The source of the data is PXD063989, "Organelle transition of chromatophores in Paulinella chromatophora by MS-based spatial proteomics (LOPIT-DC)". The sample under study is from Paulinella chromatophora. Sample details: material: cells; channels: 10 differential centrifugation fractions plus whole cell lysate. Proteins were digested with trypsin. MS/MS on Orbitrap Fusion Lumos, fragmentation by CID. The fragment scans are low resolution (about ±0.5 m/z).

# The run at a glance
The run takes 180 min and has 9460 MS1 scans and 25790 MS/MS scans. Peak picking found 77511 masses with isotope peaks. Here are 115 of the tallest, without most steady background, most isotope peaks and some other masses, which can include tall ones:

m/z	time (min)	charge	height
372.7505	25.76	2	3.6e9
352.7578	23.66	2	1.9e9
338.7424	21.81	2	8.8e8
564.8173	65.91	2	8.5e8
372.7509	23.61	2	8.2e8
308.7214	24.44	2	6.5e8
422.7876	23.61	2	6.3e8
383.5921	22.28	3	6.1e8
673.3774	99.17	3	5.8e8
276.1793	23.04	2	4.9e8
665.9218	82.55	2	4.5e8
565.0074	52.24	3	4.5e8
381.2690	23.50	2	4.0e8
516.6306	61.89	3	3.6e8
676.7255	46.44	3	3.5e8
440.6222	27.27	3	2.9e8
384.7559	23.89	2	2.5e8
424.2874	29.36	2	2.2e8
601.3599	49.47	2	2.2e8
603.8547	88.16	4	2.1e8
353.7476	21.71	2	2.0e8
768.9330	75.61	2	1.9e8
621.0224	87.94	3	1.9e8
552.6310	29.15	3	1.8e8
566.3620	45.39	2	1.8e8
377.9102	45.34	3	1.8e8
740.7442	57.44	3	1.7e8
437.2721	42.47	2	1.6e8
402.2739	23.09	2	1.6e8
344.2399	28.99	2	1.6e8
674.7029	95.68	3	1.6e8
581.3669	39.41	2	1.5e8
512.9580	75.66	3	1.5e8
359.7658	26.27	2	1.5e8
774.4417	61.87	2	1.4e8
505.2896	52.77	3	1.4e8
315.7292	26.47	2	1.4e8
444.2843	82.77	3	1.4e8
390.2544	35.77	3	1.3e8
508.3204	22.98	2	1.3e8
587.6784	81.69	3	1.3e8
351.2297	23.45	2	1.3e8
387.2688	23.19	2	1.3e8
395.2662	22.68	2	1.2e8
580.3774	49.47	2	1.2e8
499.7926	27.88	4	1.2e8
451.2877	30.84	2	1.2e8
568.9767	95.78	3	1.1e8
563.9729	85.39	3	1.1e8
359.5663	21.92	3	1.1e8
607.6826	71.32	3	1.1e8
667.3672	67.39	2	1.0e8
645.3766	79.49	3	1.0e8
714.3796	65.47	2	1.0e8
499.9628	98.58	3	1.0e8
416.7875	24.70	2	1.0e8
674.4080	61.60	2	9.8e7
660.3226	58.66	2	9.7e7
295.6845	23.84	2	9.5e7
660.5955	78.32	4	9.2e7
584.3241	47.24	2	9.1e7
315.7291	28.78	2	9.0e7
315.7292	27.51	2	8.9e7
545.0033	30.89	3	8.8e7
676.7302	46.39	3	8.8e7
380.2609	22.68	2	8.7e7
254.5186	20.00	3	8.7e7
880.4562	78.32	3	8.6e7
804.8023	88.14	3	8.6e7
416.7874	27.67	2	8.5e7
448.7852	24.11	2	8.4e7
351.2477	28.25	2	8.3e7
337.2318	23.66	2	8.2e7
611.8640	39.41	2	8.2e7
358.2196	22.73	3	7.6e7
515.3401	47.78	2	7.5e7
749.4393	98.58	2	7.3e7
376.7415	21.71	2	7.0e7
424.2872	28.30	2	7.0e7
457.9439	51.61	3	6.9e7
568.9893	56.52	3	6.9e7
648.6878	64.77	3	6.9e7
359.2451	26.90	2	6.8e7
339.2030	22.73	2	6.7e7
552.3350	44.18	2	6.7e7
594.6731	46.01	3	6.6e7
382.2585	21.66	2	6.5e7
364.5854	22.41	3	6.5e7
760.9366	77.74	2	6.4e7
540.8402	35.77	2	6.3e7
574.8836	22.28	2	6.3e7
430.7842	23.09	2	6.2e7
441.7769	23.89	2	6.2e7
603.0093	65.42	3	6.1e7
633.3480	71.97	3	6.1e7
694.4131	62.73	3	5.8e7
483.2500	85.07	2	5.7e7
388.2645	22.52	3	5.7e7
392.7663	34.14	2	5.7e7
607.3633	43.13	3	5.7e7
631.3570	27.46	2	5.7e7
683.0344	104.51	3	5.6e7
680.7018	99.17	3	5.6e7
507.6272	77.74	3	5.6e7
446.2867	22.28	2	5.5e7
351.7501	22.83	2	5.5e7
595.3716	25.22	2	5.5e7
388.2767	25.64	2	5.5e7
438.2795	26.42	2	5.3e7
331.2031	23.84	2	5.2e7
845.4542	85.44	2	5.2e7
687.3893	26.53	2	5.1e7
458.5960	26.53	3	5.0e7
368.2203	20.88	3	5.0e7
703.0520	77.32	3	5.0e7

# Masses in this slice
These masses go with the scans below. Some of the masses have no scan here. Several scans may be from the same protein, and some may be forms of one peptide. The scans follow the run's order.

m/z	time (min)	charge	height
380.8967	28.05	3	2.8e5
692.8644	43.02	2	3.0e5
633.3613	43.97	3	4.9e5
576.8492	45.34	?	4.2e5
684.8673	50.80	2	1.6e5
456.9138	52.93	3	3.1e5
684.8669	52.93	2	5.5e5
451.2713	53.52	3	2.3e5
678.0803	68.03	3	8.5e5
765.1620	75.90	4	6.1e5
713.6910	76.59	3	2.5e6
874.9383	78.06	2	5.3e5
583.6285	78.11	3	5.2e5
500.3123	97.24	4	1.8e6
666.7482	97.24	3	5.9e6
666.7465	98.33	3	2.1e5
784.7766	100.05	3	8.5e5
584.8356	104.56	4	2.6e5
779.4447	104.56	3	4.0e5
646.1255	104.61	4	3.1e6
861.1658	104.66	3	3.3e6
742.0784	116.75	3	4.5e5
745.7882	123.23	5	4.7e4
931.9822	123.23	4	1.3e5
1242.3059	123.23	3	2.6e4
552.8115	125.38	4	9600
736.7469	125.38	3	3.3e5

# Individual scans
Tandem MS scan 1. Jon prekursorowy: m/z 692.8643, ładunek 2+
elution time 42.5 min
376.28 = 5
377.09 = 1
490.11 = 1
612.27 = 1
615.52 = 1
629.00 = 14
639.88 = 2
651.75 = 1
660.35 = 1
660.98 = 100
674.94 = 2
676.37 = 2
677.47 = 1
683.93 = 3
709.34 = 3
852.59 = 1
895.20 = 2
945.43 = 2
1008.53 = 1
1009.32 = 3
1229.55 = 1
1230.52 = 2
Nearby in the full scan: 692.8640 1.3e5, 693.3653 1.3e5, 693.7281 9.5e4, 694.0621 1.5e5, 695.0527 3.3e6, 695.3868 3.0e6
Identified fragments:
y(1) +K[TMT6plex]	376.28
y(4) +AM[Oxidation]D	709.34
b(4)	676.37
b(7) +AM[Oxidation]D	1009.32
p-H2O++	683.93
Best candidate: [TMT6plex]-M[Oxidation]IADAM[Oxidation]DK[TMT6plex]
How sure: 0.90

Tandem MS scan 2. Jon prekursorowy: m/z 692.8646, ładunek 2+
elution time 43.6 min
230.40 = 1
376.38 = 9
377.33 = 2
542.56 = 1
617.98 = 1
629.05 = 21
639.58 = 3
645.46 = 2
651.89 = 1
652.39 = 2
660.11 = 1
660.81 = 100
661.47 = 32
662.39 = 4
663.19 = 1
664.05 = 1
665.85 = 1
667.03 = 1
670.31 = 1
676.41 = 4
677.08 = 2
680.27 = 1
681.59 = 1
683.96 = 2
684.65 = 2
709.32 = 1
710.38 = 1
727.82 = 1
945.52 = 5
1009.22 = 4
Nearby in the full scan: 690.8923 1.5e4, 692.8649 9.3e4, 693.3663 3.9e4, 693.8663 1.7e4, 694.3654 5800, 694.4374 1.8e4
Identified fragments:
y(1) +K[TMT6plex]	376.38
b(4)	676.41
p-H2O++	683.96
Best candidate: [TMT6plex]-M[Oxidation]IADAM[Oxidation]DK[TMT6plex]
How sure: 0.90

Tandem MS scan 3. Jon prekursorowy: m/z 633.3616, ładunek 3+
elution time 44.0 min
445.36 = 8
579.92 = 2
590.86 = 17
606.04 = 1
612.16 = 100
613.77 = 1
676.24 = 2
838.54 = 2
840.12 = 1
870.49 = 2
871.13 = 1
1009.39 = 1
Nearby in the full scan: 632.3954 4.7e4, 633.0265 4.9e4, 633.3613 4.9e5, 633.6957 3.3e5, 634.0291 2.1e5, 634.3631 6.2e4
Identified fragments:
y(4)++	445.36
y(7)++ +AM[Oxidation]D	612.16
b(4)	676.24
b(7) +AM[Oxidation]D	1009.39
Best candidate: [TMT6plex]-M[Oxidation]IADAM[Oxidation]DK[TMT6plex]VGK[TMT6plex]
How sure: 0.60

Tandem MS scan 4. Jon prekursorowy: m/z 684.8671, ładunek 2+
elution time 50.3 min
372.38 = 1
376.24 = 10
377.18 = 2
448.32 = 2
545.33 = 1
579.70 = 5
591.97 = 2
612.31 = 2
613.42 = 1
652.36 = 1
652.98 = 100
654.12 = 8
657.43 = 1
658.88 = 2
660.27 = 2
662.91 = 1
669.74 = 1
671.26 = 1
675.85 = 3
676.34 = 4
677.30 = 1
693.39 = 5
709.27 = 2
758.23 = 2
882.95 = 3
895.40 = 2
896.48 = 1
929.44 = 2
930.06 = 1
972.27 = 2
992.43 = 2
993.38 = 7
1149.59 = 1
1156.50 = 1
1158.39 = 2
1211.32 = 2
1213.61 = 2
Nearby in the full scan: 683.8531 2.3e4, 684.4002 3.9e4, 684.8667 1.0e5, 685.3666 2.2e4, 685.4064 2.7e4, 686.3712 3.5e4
Against scan 1, this peptide measures about 15.99 Da lighter. Shared peaks include scan 1's y(1). Moved by the same mass: scan 1's b(7) to 993.38, y(4) to 693.39.
Identified fragments:
y(1) +K[TMT6plex]	376.24
y(4) +AMD	693.39
y(7) +IAD	992.43
b(7)	993.38
p-H2O++	675.85
Best candidate: [TMT6plex]-M[Oxidation]IADAMDK[TMT6plex]
How sure: 0.75
Runners-up: [TMT6plex]-MIADAM[Oxidation]DK[TMT6plex] [0.15]
The fragments leave the site open.

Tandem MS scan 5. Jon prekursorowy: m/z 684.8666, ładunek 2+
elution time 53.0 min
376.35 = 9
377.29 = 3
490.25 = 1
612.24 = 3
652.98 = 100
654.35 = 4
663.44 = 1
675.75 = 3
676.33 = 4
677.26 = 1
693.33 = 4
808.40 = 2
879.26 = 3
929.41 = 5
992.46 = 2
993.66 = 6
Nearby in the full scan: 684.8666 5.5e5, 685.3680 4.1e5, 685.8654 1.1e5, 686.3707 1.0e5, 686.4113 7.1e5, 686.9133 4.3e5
Identified fragments:
y(1) +K[TMT6plex]	376.35
y(4) +AMD	693.33
y(5) +D	808.40
y(7) +IA	992.46
b(2) +[TMT6plex]-M[Oxidation]I	490.25
p-H2O++	675.75
Best candidate: [TMT6plex]-M[Oxidation]IADAMDK[TMT6plex]
How sure: 0.99

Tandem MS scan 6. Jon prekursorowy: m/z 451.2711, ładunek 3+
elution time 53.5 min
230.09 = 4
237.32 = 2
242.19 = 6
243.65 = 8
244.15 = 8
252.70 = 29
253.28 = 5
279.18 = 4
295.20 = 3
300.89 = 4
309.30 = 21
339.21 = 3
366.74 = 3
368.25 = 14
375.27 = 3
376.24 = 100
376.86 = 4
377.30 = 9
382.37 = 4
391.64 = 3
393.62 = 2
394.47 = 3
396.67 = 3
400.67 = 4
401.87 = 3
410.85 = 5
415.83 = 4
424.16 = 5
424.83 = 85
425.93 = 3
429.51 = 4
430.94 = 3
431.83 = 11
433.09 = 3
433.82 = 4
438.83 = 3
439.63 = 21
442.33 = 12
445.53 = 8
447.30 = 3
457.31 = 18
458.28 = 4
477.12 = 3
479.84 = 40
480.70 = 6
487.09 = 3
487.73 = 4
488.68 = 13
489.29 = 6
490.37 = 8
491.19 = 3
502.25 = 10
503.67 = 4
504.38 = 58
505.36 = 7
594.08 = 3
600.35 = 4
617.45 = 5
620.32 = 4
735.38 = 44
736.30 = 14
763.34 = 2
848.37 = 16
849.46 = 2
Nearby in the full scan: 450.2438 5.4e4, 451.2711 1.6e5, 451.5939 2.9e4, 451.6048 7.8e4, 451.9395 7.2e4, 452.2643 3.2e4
Identified fragments:
y(1) +K[TMT6plex]	376.24
y(2) +N	490.37
b(5)	763.34
b(6)++ +V	431.83
b(7)++ +N	488.68
b(7)-H2O++	479.84
y(2) isotope	491.19
Best candidate: [TMT6plex]-ASDFLVNK[TMT6plex]
How sure: 0.85

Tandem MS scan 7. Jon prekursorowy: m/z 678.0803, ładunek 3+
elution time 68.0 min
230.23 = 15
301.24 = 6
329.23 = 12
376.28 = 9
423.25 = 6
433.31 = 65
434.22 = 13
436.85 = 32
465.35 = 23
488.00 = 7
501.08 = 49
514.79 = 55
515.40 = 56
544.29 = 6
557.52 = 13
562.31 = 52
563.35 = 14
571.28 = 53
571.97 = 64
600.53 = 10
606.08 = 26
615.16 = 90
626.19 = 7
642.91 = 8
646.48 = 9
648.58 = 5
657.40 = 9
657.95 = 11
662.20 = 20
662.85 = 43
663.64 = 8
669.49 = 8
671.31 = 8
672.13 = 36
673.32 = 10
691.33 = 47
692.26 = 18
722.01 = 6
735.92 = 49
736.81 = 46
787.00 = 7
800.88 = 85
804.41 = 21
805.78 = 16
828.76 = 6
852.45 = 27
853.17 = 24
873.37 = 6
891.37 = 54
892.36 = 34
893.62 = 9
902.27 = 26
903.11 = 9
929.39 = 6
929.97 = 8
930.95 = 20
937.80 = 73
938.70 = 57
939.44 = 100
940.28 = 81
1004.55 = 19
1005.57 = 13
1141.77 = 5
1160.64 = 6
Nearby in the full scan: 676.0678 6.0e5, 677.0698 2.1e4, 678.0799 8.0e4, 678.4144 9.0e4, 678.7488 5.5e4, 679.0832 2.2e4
Identified fragments:
y(1) +K[TMT6plex]	376.28
y(2) +G	433.31
y(3) +E	562.31
y(4) +E	691.33
y(5) +L	804.41
y(6) +S	891.37
y(7) +I	1004.55
y(9) +GV	1160.64
y(12)++ +GK[TMT6plex]E	852.45
b(1) +[TMT6plex]-V	329.23
b(4)++ +GK[TMT6plex]E	436.85
b(5) +G	929.39
b(5)++	465.35
b(6)++ +V	514.79
b(7) +I	1141.77
b(7)++	571.28
b(8)++ +S	615.16
b(9)++ +L	671.31
b(10)++ +E	735.92
b(11)++ +E	800.88
b(12)++ +G	828.76
y(6)-H2O	873.37
b(8)-H2O++	606.08
a(1)	301.24
y(2) isotope	434.22
y(3) isotope	563.35
y(4) isotope	692.26
y(6) isotope	892.36
y(7) isotope	1005.57
Best candidate: [TMT6plex]-VGK[TMT6plex]EGVISLEEGK[TMT6plex]
How sure: 0.99

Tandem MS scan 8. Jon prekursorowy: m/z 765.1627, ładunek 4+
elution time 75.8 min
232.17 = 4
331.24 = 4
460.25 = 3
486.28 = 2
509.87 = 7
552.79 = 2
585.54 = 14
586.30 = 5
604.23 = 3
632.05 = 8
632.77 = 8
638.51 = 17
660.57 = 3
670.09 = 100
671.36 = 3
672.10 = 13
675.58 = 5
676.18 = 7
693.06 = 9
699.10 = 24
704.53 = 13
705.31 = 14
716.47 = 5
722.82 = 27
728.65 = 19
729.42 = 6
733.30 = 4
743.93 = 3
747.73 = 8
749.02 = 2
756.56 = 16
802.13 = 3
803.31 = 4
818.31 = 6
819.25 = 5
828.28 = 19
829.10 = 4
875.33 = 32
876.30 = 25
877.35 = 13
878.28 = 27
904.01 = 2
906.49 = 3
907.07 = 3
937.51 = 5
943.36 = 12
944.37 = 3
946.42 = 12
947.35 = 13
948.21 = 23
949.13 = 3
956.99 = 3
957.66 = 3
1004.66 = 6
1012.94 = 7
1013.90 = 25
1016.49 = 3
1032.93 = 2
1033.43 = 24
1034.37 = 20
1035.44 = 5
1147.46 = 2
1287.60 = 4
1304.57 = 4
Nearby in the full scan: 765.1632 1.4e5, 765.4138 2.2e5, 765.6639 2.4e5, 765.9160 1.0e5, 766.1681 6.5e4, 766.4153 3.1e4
Identified fragments:
y(2) +GR	232.17
y(3) +V	331.24
y(4) +E	460.25
y(6) +DE	704.53
y(7) +N	818.31
y(8) +G	875.33
y(9) +A	946.42
y(10) +S	1033.43
y(13) +GTI	1304.57
y(16)++ +AQV	802.13
b(9)++	672.10
b(10)++ +I	728.65
b(12)++ +AQ	828.28
y(10)-NH3	1016.49
y(13)-NH3	1287.60
b(5)-H2O	937.51
y(10) isotope	1034.37
Best candidate: [TMT6plex]-AK[TMT6plex]PISDSNAIAQVGTISAGNDEEVGR
How sure: 0.99

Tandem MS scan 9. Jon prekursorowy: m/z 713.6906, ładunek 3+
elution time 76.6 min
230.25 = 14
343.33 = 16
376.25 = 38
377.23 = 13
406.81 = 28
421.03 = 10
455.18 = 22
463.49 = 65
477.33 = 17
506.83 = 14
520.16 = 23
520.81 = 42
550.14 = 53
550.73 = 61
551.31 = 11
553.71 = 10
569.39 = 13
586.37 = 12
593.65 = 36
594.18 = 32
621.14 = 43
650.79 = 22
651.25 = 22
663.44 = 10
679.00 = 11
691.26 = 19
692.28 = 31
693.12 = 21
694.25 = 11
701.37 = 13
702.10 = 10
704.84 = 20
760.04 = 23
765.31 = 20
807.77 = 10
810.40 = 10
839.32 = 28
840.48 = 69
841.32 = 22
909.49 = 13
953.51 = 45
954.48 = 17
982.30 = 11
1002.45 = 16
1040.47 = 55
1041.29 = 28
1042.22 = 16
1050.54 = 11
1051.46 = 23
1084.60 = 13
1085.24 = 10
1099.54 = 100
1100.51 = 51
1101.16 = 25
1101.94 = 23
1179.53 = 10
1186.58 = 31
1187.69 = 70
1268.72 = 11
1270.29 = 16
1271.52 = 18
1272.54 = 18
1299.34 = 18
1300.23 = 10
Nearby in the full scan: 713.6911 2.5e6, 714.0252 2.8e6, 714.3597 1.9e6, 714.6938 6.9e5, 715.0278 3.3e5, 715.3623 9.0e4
Identified fragments:
y(4)	520.16
y(5) +T	621.14
y(6) +A	692.28
y(7) +F	839.32
y(8) +Y	1002.45
y(9) +P	1099.54
y(9)++	550.73
y(10) +S	1186.58
y(10)++	593.65
b(5)	840.48
b(5)++	421.03
b(6) +I	953.51
b(6)++	477.33
b(7) +S	1040.47
b(7)++	520.81
b(8)++ +P	569.39
b(9)++ +Y	651.25
b(11)++ +FA	760.04
b(12)++ +T	810.40
b(14)-H2O++	909.49
b(5) isotope	841.32
b(6) isotope	954.48
b(7) isotope	1041.29
y(9) isotope	1100.51
Best candidate: FDK[TMT6plex]GYISPYFATDTER
How sure: 0.99

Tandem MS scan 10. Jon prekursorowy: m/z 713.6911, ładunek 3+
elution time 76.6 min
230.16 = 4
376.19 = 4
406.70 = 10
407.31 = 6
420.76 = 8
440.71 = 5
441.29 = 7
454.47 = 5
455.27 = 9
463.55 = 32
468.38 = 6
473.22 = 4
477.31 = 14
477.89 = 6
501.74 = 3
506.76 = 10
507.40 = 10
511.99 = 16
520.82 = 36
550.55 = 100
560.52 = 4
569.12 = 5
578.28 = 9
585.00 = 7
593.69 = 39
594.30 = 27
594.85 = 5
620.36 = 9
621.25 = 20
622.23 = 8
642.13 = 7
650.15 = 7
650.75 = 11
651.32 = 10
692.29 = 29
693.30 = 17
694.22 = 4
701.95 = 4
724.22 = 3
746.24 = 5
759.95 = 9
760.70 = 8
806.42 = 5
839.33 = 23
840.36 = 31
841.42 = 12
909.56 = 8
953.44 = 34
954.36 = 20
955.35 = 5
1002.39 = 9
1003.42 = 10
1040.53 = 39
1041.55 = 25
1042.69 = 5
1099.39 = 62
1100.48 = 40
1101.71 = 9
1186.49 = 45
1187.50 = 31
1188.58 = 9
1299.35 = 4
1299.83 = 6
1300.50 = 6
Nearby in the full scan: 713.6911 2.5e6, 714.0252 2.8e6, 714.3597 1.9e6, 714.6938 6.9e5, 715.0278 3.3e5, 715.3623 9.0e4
Same precursor as scan 9 and at about the same time. The peaks in common include that scan's y(5), y(6), y(7), y(8), y(9), y(9)++, y(10) and y(10)++.
Identified fragments:
y(5)	621.25
y(6) +A	692.29
y(7) +F	839.33
y(8) +Y	1002.39
y(8)++	501.74
y(9) +P	1099.39
y(9)++	550.55
y(10) +S	1186.49
y(10)++	593.69
b(3) +FDK[TMT6plex]	620.36
b(5) +GY	840.36
b(6) +I	953.44
b(6)++	477.31
b(7) +S	1040.53
b(7)++	520.82
b(9) +PY	1300.50
b(9)++	651.32
b(11)++ +FA	759.95
b(14)-H2O++	909.56
y(5) isotope	622.23
y(6) isotope	693.30
b(5) isotope	841.42
b(6) isotope	954.36
b(7) isotope	1041.55
y(9) isotope	1100.48
y(10) isotope	1187.50
Best candidate: FDK[TMT6plex]GYISPYFATDTER
How sure: 0.99

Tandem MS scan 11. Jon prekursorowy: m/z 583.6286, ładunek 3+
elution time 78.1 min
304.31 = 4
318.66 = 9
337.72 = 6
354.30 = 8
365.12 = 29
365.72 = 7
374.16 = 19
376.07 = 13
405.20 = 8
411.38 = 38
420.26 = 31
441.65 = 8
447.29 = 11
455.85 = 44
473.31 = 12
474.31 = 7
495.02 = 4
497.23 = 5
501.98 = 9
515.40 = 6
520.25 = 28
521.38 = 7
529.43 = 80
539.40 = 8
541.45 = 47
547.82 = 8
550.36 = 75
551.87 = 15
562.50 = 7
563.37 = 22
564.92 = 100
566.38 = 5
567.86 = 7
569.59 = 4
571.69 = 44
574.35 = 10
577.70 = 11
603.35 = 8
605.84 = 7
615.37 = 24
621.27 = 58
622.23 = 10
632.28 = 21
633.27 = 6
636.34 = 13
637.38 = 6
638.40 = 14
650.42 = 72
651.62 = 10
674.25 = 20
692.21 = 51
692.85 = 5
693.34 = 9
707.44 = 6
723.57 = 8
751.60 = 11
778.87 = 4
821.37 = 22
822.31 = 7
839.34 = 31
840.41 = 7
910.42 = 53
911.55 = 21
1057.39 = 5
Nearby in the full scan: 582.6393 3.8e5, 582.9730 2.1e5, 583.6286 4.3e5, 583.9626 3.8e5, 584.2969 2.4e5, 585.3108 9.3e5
Relative to scan 9, the neutral mass is about 390.19 Da lighter. Recurring here: scan 9's y(4), y(5), y(6), y(7) and y(9)++. Shifted by that mass, divided by the ion's charge: scan 9's b(6) to 563.37 (b(3) here), b(9)++ to 455.85 (b(6)++ here), b(11)++ to 564.92 (b(8)++ here), b(12)++ to 615.37 (b(9)++ here).
Identified fragments:
y(3) +TER	405.20
y(4) +D	520.25
y(5) +T	621.27
y(6) +A	692.21
y(7) +F	839.34
y(7)++	420.26
y(8)++ +Y	501.98
y(9)++ +P	550.36
b(3) +[TMT6plex]-GYI	563.37
b(6) +SPY	910.42
b(6)++	455.85
b(7)++ +F	529.43
b(8)++ +A	564.92
b(9)++ +T	615.37
y(5)-H2O	603.35
y(6)-H2O++	337.72
y(7)-H2O	821.37
b(4)-H2O	632.28
b(12)-H2O++	778.87
y(11)++ or b(4)	650.42
p-H2O+++	577.70
y(4) isotope	521.38
y(5) isotope	622.23
b(4)-H2O isotope	633.27
y(7) isotope	840.41
b(6) isotope	911.55
Best candidate: [TMT6plex]-GYISPYFATDTER
How sure: 0.99

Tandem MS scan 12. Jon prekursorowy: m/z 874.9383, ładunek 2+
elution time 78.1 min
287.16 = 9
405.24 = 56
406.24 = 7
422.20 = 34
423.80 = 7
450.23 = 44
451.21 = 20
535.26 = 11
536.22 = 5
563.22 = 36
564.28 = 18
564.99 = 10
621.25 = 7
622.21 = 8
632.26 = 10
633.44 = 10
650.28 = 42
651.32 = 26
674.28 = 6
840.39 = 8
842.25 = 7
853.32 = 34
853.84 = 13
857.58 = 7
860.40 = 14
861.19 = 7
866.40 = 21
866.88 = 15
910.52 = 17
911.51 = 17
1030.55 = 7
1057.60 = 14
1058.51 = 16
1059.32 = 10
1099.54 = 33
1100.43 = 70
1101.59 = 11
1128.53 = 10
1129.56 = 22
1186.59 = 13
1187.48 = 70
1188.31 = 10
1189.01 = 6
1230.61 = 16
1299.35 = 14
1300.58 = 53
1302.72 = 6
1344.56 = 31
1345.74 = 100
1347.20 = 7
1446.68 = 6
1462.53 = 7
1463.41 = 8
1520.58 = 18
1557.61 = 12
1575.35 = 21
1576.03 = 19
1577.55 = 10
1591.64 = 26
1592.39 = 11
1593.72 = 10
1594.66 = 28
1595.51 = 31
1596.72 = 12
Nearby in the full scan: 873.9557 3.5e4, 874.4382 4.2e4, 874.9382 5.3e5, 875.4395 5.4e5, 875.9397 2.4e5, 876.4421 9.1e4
Same neutral mass as scan 11, at another charge and at about the same time. Shared peaks include scan 11's b(3), b(6), y(3) and y(5).
Identified fragments:
y(3) +TER	405.24
y(5) +TD	621.25
y(9)	1099.54
y(10) +S	1186.59
y(12) +YI	1462.53
b(1) +[TMT6plex]-G	287.16
b(2) +Y	450.23
b(3) +I	563.22
b(4) +S	650.28
b(6) +PY	910.52
b(7) +F	1057.60
b(8) +A	1128.53
b(10) +TD	1344.56
y(6)-H2O	674.28
b(4)-H2O	632.26
a(2)	422.20
a(3)	535.26
a(4)	622.21
y(3) isotope	406.24
Best candidate: [TMT6plex]-GYISPYFATDTER
How sure: 0.99

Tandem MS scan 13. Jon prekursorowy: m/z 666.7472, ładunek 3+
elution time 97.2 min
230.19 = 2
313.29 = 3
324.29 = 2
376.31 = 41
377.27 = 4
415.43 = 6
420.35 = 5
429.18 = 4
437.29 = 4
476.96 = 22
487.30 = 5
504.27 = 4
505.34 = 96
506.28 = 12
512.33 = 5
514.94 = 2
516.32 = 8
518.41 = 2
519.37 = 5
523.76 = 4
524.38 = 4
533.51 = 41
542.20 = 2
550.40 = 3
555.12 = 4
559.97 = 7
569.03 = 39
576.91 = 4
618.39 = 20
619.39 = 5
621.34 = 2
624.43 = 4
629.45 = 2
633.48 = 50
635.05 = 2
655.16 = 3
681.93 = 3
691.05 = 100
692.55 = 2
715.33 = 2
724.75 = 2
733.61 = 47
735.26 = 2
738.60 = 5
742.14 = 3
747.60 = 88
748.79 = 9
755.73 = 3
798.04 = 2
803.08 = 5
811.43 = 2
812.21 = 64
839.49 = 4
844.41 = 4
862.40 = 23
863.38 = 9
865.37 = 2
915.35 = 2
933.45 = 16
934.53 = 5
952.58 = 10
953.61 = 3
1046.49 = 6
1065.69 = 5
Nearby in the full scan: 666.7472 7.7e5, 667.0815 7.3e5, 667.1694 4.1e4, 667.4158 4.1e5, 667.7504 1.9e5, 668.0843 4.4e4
Identified fragments:
y(1) +K[TMT6plex]	376.31
y(2) +E	505.34
y(3) +I	618.39
y(5) +ED	862.40
y(6) +A	933.45
y(7) +I	1046.49
y(7)++	523.76
y(11)++	742.14
b(3) +TGK[TMT6plex]	516.32
b(6) +PLL	839.49
b(6)++	420.35
b(7) +I	952.58
b(7)++	476.96
b(8) +I	1065.69
b(8)++	533.51
b(9)++ +A	569.03
b(10)++ +E	633.48
b(11)++ +D	691.05
b(12)++ +I	747.60
b(13)++ +E	812.21
y(2)-H2O	487.30
y(5)-H2O	844.41
y(1) isotope	377.27
y(2) isotope	506.28
y(3) isotope	619.39
y(5) isotope	863.38
y(6) isotope	934.53
b(7) isotope	953.61
Best candidate: TGK[TMT6plex]PLLIIAEDIEK[TMT6plex]
How sure: 0.99

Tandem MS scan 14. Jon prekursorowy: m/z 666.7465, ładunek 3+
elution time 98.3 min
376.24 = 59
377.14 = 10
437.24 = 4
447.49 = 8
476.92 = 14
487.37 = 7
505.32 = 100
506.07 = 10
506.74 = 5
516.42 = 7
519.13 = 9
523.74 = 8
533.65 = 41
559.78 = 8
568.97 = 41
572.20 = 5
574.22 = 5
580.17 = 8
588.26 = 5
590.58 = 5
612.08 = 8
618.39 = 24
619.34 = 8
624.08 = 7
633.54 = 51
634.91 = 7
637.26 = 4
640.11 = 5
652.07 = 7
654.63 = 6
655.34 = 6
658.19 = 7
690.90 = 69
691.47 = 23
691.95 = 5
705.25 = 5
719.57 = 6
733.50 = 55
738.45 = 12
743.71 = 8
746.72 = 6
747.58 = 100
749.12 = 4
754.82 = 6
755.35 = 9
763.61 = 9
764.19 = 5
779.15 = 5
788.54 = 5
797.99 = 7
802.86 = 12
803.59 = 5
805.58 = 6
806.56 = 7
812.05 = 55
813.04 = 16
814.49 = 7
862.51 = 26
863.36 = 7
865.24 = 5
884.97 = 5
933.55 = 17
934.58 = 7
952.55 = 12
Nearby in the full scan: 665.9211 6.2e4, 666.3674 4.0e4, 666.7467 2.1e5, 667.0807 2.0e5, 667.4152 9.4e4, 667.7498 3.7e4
The same precursor as scan 13. Recurring here: that scan's b(11)++, b(12)++, b(13)++, y(1), y(2), y(3), y(5) and y(6).
Identified fragments:
y(1) +K[TMT6plex]	376.24
y(2) +E	505.32
y(3) +I	618.39
y(4) +D	733.50
y(5) +E	862.51
y(6) +A	933.55
y(8)++ +II	580.17
b(3) +TGK[TMT6plex]	516.42
b(7)	952.55
b(7)++	476.92
b(8)++ +I	533.65
b(9)++ +A	568.97
b(10)++ +E	633.54
b(11)++ +D	690.90
b(12)++ +I	747.58
b(13)++ +E	812.05
b(12)-H2O++	738.45
y(1) isotope	377.14
y(3) isotope	619.34
y(5) isotope	863.36
y(6) isotope	934.58
Best candidate: TGK[TMT6plex]PLLIIAEDIEK[TMT6plex]
How sure: 0.99

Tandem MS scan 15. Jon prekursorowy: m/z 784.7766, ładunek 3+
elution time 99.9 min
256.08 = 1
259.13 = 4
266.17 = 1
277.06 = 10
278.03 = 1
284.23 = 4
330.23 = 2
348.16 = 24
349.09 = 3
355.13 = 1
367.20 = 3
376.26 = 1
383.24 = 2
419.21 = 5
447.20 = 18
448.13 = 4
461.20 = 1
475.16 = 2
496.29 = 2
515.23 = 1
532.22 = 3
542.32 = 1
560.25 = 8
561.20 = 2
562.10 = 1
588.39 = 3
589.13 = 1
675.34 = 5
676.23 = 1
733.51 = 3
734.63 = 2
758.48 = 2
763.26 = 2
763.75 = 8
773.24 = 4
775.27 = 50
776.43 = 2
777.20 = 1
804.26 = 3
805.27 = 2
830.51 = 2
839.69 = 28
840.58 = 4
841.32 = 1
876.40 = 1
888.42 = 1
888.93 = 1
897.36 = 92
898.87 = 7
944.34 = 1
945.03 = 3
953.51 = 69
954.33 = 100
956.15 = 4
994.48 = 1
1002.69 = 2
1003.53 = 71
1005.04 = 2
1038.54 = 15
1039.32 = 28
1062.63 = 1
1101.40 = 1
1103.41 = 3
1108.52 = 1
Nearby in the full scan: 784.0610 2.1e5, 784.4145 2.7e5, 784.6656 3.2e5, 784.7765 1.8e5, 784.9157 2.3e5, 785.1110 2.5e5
Identified fragments:
y(2) +K[TMT6plex]K[TMT6plex]	733.51
y(2)++	367.20
y(6)++	588.39
y(9)++ +PYI	775.27
y(10)++ +E	839.69
y(11)++ +D	897.36
y(12)++ +L	953.51
y(13)++ +V	1003.53
y(14)++ +A	1038.54
y(15)++ +E	1103.41
b(2) +M[Oxidation]E	277.06
b(3) +A	348.16
b(4) +V	447.20
b(5) +L	560.25
b(6) +D	675.34
b(7) +E	804.26
b(2)-H2O	259.13
a(4)	419.21
b(4) isotope	448.13
b(5) isotope	561.20
b(6) isotope	676.23
y(2) isotope	734.63
b(7) isotope	805.27
Best candidate: M[Oxidation]EAVLDEPYILLTDK[TMT6plex]K[TMT6plex]
How sure: 0.99

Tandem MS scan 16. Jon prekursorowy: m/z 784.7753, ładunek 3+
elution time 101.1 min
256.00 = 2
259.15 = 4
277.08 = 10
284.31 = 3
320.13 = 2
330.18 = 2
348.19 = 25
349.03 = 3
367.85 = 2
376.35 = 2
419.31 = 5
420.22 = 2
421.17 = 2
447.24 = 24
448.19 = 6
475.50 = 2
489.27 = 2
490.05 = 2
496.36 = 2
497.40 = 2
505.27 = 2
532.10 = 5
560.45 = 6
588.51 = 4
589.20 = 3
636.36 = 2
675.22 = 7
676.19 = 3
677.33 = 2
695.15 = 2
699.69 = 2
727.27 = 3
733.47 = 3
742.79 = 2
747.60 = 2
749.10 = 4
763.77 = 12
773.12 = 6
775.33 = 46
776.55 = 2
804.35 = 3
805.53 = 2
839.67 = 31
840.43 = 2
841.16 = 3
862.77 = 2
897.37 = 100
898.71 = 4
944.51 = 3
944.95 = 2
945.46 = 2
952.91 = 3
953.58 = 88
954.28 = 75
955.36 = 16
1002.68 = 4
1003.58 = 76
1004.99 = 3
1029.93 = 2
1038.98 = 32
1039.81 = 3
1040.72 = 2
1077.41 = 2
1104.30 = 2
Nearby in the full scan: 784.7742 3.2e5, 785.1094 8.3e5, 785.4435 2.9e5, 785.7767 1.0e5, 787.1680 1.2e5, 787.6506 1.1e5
The same precursor as scan 15. The peaks in common include scan 15's b(7), y(2), y(9)++, y(10)++, y(11)++, y(12)++, y(13)++ and y(14)++.
Identified fragments:
y(2) +K[TMT6plex]K[TMT6plex]	733.47
y(9)++	775.33
y(10)++ +E	839.67
y(11)++ +D	897.37
y(12)++ +L	953.58
y(13)++ +V	1003.58
y(14)++ +A	1038.98
b(2) +M[Oxidation]E	277.08
b(3) +A	348.19
b(4) +V	447.24
b(6) +LD	675.22
b(7) +E	804.35
b(2)-H2O	259.15
b(4) isotope	448.19
b(6) isotope	676.19
Best candidate: M[Oxidation]EAVLDEPYILLTDK[TMT6plex]K[TMT6plex]
How sure: 0.99

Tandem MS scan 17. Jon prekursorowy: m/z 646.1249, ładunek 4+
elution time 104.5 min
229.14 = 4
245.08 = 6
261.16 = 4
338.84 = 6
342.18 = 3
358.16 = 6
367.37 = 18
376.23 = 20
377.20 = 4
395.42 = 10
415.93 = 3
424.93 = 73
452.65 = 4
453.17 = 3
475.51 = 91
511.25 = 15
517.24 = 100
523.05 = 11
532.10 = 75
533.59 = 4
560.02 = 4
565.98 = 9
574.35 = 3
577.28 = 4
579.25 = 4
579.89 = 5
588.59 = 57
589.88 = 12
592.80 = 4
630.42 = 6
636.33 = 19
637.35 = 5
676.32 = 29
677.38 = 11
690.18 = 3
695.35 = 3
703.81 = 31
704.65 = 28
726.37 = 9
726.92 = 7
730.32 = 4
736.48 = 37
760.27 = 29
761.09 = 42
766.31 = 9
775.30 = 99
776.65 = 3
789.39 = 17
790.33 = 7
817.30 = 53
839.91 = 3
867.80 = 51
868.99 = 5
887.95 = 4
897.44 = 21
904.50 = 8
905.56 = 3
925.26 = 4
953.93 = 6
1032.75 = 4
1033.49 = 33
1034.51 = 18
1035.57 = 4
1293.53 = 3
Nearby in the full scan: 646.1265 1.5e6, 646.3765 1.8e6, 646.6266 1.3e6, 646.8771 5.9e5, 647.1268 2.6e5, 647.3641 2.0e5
Relative to scan 15, the neutral mass is about 229.16 Da heavier. The peaks in common include scan 15's y(2)++, y(6)++, y(9)++ and y(11)++. Shifted by that mass: scan 15's b(3) to 577.28, b(4) to 676.32, b(5) to 789.39, b(6) to 904.50, b(7) to 1033.49.
Identified fragments:
y(1) +K[TMT6plex]	376.23
y(2)++ +K[TMT6plex]	367.37
y(3)++ +D	424.93
y(4)++ +T	475.51
y(5)++ +L	532.10
y(6)++ +L	588.59
y(8)++ +YI	726.37
y(9)++ +P	775.30
y(11)++ +DE	897.44
y(12)+++ +L	636.33
b(3) +[TMT6plex]-M[Oxidation]EA	577.28
b(4) +V	676.32
b(5) +L	789.39
b(5)++	395.42
b(6) +D	904.50
b(7) +E	1033.49
b(8)++ +P	565.98
b(9) +Y	1293.53
b(10)++ +I	703.81
b(11)++ +L	760.27
b(12)++ +L	817.30
b(13)++ +T	867.80
y(9)+++ or b(7)++	517.24
y(9)-H2O++ or y(9)-NH3++	766.31
b(4) isotope	677.38
b(5) isotope	790.33
b(6) isotope	905.56
b(7) isotope	1034.51
Best candidate: [TMT6plex]-M[Oxidation]EAVLDEPYILLTDK[TMT6plex]K[TMT6plex]
How sure: 0.99

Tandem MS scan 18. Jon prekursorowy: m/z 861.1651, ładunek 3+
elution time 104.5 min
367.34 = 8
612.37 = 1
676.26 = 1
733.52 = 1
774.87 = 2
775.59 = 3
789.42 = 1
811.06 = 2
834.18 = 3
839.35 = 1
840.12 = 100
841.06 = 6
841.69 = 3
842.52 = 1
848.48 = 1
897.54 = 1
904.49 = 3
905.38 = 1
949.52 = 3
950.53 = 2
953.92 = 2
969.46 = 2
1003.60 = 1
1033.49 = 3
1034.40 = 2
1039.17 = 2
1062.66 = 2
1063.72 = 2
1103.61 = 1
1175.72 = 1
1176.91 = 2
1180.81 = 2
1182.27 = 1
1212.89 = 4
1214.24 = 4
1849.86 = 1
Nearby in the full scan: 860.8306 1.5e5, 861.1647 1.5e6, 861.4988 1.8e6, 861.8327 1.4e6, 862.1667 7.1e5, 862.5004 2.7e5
The same neutral mass as scan 17, at another charge and at about the same time. Recurring here: that scan's b(4), b(5), b(6), b(7), y(2)++ and y(9)++.
Identified fragments:
y(2) +K[TMT6plex]K[TMT6plex]	733.52
y(2)++	367.34
y(3) +D	848.48
y(4) +T	949.52
y(5) +L	1062.66
y(6) +L	1175.72
y(9)++ +PYI	774.87
y(12)++ +LDE	953.92
b(4)	676.26
b(5) +L	789.42
b(6) +D	904.49
b(7) +E	1033.49
b(6) isotope	905.38
y(4) isotope	950.53
b(7) isotope	1034.40
y(5) isotope	1063.72
Best candidate: [TMT6plex]-M[Oxidation]EAVLDEPYILLTDK[TMT6plex]K[TMT6plex]
How sure: 0.90

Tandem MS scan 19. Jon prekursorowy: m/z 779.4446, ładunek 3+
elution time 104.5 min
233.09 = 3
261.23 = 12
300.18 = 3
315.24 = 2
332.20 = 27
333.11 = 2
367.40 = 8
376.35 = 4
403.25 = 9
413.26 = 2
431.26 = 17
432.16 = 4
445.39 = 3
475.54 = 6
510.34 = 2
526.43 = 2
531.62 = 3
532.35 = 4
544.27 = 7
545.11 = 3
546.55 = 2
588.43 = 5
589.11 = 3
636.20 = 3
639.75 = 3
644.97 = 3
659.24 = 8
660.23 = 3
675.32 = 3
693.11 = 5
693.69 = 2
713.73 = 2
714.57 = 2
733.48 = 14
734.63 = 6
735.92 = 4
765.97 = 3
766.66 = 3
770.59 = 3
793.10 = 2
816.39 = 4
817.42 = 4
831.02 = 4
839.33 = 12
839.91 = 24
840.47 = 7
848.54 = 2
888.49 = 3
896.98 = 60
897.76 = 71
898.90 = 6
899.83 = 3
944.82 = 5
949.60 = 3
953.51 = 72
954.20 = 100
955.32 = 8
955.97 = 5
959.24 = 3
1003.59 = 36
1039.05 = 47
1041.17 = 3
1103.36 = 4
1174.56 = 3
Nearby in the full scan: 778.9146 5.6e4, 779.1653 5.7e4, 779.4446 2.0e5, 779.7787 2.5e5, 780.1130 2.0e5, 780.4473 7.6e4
Compared with scan 16, this peptide measures about 15.99 Da lighter. Shared peaks include that scan's y(2), y(10)++, y(11)++, y(12)++, y(13)++ and y(14)++. Shifted by that mass: scan 16's b(2) to 261.23, b(3) to 332.20, b(4) to 431.26, b(6) to 659.24.
Identified fragments:
y(1) +K[TMT6plex]	376.35
y(2) +K[TMT6plex]	733.48
y(2)++	367.40
y(3) +D	848.54
y(4) +T	949.60
y(10)++	839.91
y(11)++ +D	896.98
y(12)++ +L	953.51
y(13)++ +V	1003.59
y(14)++ +A	1039.05
y(15)++ +E	1103.36
b(2) +ME	261.23
b(3) +A	332.20
b(4) +V	431.26
b(5) +L	544.27
b(6) +D	659.24
b(4)-H2O	413.26
a(2)	233.09
a(4)	403.25
b(4) isotope	432.16
b(5) isotope	545.11
b(6) isotope	660.23
y(2) isotope	734.63
Best candidate: MEAVLDEPYILLTDK[TMT6plex]K[TMT6plex]
How sure: 0.99

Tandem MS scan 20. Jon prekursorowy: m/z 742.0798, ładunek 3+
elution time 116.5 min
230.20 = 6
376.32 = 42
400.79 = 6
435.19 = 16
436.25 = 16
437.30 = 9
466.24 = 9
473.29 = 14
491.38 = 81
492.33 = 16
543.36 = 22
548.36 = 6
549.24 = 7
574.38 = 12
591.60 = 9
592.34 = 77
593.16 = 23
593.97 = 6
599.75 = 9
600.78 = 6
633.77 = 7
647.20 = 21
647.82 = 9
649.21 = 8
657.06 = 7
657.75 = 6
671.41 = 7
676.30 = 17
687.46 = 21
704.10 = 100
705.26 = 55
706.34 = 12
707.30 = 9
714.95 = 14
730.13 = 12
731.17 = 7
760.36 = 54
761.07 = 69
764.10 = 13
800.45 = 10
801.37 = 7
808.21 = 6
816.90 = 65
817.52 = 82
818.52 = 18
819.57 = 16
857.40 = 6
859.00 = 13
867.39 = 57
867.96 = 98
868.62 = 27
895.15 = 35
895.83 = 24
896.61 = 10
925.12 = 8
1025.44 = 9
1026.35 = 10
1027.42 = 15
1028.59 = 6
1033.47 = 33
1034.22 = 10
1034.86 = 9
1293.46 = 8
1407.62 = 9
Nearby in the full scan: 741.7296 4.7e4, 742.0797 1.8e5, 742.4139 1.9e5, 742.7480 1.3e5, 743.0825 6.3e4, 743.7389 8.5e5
Compared with scan 17, the neutral mass is about 357.25 Da lighter. The peaks in common include that scan's b(4), b(7), b(10)++, b(11)++, b(12)++, b(13)++ and y(1).
Identified fragments:
y(1) +K[TMT6plex]	376.32
y(2) +D	491.38
y(3) +T	592.34
y(5) +LL	818.52
y(6)++ +I	466.24
b(4)	676.30
b(7) +LDE	1033.47
b(9)++ +PY	647.20
b(10)++ +I	704.10
b(11)++ +L	760.36
b(12)++ +L	816.90
b(13)++ +T	867.96
b(14)++ +D	925.12
y(2)-H2O	473.29
y(3)-H2O	574.38
y(4)-H2O	687.46
y(5)-H2O	800.45
a(3)	549.24
y(2) isotope	492.33
y(3) isotope	593.16
y(5)-H2O isotope	801.37
Best candidate: [TMT6plex]-M[Oxidation]EAVLDEPYILLTDK[TMT6plex]
How sure: 0.99

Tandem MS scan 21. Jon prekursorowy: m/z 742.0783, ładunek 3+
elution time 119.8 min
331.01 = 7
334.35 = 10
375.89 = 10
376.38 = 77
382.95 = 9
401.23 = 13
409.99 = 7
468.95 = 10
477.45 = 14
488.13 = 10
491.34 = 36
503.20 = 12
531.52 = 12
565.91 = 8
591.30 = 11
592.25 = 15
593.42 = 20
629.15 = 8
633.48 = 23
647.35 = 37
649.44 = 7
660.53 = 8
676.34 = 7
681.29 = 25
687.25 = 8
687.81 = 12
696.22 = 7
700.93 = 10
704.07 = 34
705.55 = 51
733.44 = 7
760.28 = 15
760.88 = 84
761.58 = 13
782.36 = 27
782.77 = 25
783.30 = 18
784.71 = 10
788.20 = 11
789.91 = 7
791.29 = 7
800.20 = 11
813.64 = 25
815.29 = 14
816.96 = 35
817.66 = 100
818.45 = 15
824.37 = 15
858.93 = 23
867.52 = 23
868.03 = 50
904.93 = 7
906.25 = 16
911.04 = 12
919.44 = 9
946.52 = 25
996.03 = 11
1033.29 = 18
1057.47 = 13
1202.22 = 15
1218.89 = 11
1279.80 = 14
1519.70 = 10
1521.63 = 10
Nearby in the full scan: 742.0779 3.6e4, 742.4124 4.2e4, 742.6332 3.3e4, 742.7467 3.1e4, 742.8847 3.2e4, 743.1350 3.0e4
The same precursor as scan 20, but 3 min later. Shared peaks include scan 20's b(4), b(9)++, b(10)++, b(12)++, b(13)++, y(1), y(2) and y(3).
Identified fragments:
y(1) +K[TMT6plex]	376.38
y(2) +D	491.34
y(3) +T	592.25
y(4) +L	705.55
y(5)++ +L	409.99
y(12)++	824.37
b(4)	676.34
b(8)++	565.91
b(9)++ +Y	647.35
b(10)++ +I	704.07
b(11) +L	1519.70
b(11)++	760.88
b(12)++ +L	816.96
b(13)++ +T	867.52
a(5)	761.58
Best candidate: [TMT6plex]-M[Oxidation]EAVLDEPYILLTDK[TMT6plex]
How sure: 0.99

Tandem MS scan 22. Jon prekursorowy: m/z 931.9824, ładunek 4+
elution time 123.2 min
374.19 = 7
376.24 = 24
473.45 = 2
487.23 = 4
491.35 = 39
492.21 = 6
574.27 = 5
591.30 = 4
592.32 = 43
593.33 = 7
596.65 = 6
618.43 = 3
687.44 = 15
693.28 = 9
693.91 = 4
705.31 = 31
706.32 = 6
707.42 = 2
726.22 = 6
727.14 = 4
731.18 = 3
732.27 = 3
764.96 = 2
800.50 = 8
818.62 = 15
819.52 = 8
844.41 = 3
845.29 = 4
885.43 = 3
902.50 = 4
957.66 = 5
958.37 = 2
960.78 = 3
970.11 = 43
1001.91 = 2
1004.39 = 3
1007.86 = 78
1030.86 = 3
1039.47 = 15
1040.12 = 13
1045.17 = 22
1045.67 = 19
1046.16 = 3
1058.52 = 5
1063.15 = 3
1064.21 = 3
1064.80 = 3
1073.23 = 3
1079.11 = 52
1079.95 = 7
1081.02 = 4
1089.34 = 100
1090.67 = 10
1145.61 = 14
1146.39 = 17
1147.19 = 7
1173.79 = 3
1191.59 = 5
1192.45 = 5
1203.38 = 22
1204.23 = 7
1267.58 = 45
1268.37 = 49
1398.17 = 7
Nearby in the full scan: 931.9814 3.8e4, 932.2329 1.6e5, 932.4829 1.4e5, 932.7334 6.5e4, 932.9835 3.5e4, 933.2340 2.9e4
Relative to scan 20, the neutral mass is about 1500.68 Da heavier. Shared peaks include that scan's y(1), y(2), y(3) and y(5).
Identified fragments:
y(1) +K[TMT6plex]	376.24
y(2) +D	491.35
y(3) +T	592.32
y(4) +L	705.31
y(5) +L	818.62
b(17)++	1089.34
b(18)++ +L	1145.61
b(19)++ +D	1203.38
b(20)++ +E	1267.58
y(3)-H2O	574.27
y(4)-H2O	687.44
y(5)-H2O	800.50
b(16)++ or b(7)-H2O	1039.47
y(2) isotope	492.21
y(3) isotope	593.33
y(4) isotope	706.32
y(5) isotope	819.52
Best candidate: [TMT6plex]-GYISPYFATDTERM[Oxidation]EAVLDEPYILLTDK[TMT6plex]
How sure: 0.90

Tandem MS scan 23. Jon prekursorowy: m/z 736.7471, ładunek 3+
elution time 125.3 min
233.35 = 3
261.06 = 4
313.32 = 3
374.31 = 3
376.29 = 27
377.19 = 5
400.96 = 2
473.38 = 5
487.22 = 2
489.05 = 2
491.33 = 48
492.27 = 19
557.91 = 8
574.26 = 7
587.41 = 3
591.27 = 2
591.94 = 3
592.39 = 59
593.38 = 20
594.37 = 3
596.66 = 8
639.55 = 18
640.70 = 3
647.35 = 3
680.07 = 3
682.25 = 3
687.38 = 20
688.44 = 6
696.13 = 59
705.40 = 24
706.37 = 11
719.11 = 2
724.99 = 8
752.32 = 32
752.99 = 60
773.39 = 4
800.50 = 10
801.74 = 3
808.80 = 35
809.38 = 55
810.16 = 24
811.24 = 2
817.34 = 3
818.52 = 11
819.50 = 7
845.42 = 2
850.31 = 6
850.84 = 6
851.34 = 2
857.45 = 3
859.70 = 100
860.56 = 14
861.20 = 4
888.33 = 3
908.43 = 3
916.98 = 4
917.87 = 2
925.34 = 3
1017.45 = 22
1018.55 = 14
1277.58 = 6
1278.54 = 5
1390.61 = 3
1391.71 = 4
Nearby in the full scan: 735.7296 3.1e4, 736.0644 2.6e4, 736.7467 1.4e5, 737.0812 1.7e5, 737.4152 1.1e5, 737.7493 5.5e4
Relative to scan 21, this peptide measures about 15.99 Da lighter. Shared peaks include scan 21's y(1), y(2), y(3) and y(4). Moved by the same mass, divided by the ion's charge: scan 21's b(8)++ to 557.91, b(9)++ to 639.55, b(10)++ to 696.13, b(12)++ to 809.38, b(13)++ to 859.70.
Identified fragments:
y(1) +K[TMT6plex]	376.29
y(2) +D	491.33
y(3) +T	592.39
y(4) +L	705.40
y(5) +L	818.52
b(5)	773.39
b(6) +D	888.33
b(7) +E	1017.45
b(8)++ +P	557.91
b(9) +Y	1277.58
b(9)++	639.55
b(10) +I	1390.61
b(10)++	696.13
b(11)++ +L	752.32
b(12)++ +L	809.38
b(13)++ +T	859.70
b(14)++ +D	916.98
y(2)-H2O	473.38
y(3)-H2O	574.26
y(5)-H2O	800.50
y(8)-H2O++	587.41
y(1) isotope	377.19
y(2) isotope	492.27
y(3) isotope	593.38
y(4) isotope	706.37
y(5) isotope	819.50
b(7) isotope	1018.55
b(9) isotope	1278.54
Best candidate: [TMT6plex]-MEAVLDEPYILLTDK[TMT6plex]
How sure: 0.99

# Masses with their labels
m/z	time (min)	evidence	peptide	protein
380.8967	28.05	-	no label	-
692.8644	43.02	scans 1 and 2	[TMT6plex]-M[Oxidation]IADAM[Oxidation]DK[TMT6plex]	groEL
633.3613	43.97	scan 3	[TMT6plex]-M[Oxidation]IADAM[Oxidation]DK[TMT6plex]VGK[TMT6plex] (uncertain)	groEL, if the peptide is right
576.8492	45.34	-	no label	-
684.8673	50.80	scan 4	[TMT6plex]-M[Oxidation]IADAMDK[TMT6plex] (site uncertain)	groEL
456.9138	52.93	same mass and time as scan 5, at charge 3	[TMT6plex]-M[Oxidation]IADAMDK[TMT6plex]	groEL
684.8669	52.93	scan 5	[TMT6plex]-M[Oxidation]IADAMDK[TMT6plex]	groEL
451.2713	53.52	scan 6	[TMT6plex]-ASDFLVNK[TMT6plex]	groEL
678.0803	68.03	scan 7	[TMT6plex]-VGK[TMT6plex]EGVISLEEGK[TMT6plex]	groEL
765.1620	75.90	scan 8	[TMT6plex]-AK[TMT6plex]PISDSNAIAQVGTISAGNDEEVGR	groEL
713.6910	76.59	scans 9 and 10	FDK[TMT6plex]GYISPYFATDTER	groEL
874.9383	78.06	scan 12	[TMT6plex]-GYISPYFATDTER	groEL
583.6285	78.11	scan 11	[TMT6plex]-GYISPYFATDTER	groEL
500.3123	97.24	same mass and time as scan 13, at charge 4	TGK[TMT6plex]PLLIIAEDIEK[TMT6plex]	groEL
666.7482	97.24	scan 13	TGK[TMT6plex]PLLIIAEDIEK[TMT6plex]	groEL
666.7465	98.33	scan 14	TGK[TMT6plex]PLLIIAEDIEK[TMT6plex]	groEL
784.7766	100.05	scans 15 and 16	M[Oxidation]EAVLDEPYILLTDK[TMT6plex]K[TMT6plex]	groEL
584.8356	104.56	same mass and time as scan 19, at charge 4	MEAVLDEPYILLTDK[TMT6plex]K[TMT6plex]	groEL
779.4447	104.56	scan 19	MEAVLDEPYILLTDK[TMT6plex]K[TMT6plex]	groEL
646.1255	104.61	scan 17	[TMT6plex]-M[Oxidation]EAVLDEPYILLTDK[TMT6plex]K[TMT6plex]	groEL
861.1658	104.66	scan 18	[TMT6plex]-M[Oxidation]EAVLDEPYILLTDK[TMT6plex]K[TMT6plex]	groEL
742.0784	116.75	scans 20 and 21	[TMT6plex]-M[Oxidation]EAVLDEPYILLTDK[TMT6plex]	groEL
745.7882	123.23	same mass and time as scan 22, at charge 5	[TMT6plex]-GYISPYFATDTERM[Oxidation]EAVLDEPYILLTDK[TMT6plex]	groEL
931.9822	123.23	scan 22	[TMT6plex]-GYISPYFATDTERM[Oxidation]EAVLDEPYILLTDK[TMT6plex]	groEL
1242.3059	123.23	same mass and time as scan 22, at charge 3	[TMT6plex]-GYISPYFATDTERM[Oxidation]EAVLDEPYILLTDK[TMT6plex]	groEL
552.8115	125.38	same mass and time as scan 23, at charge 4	[TMT6plex]-MEAVLDEPYILLTDK[TMT6plex]	groEL
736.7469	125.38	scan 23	[TMT6plex]-MEAVLDEPYILLTDK[TMT6plex]	groEL

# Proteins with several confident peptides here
- Scans 1, 2, 4, 5, 6, 7, 8, 9, 10, 11, 12, 13, 14, 15, 16, 17, 18, 19, 20, 21, 22 and 23: 10 peptides of Chaperonin GroEL (groEL, B1X3Z7, Paulinella chromatophora). These scans cover residues 122-129, 134-180, 194-225 and 242-255 of its 545 residues. Scan 3 may belong here too.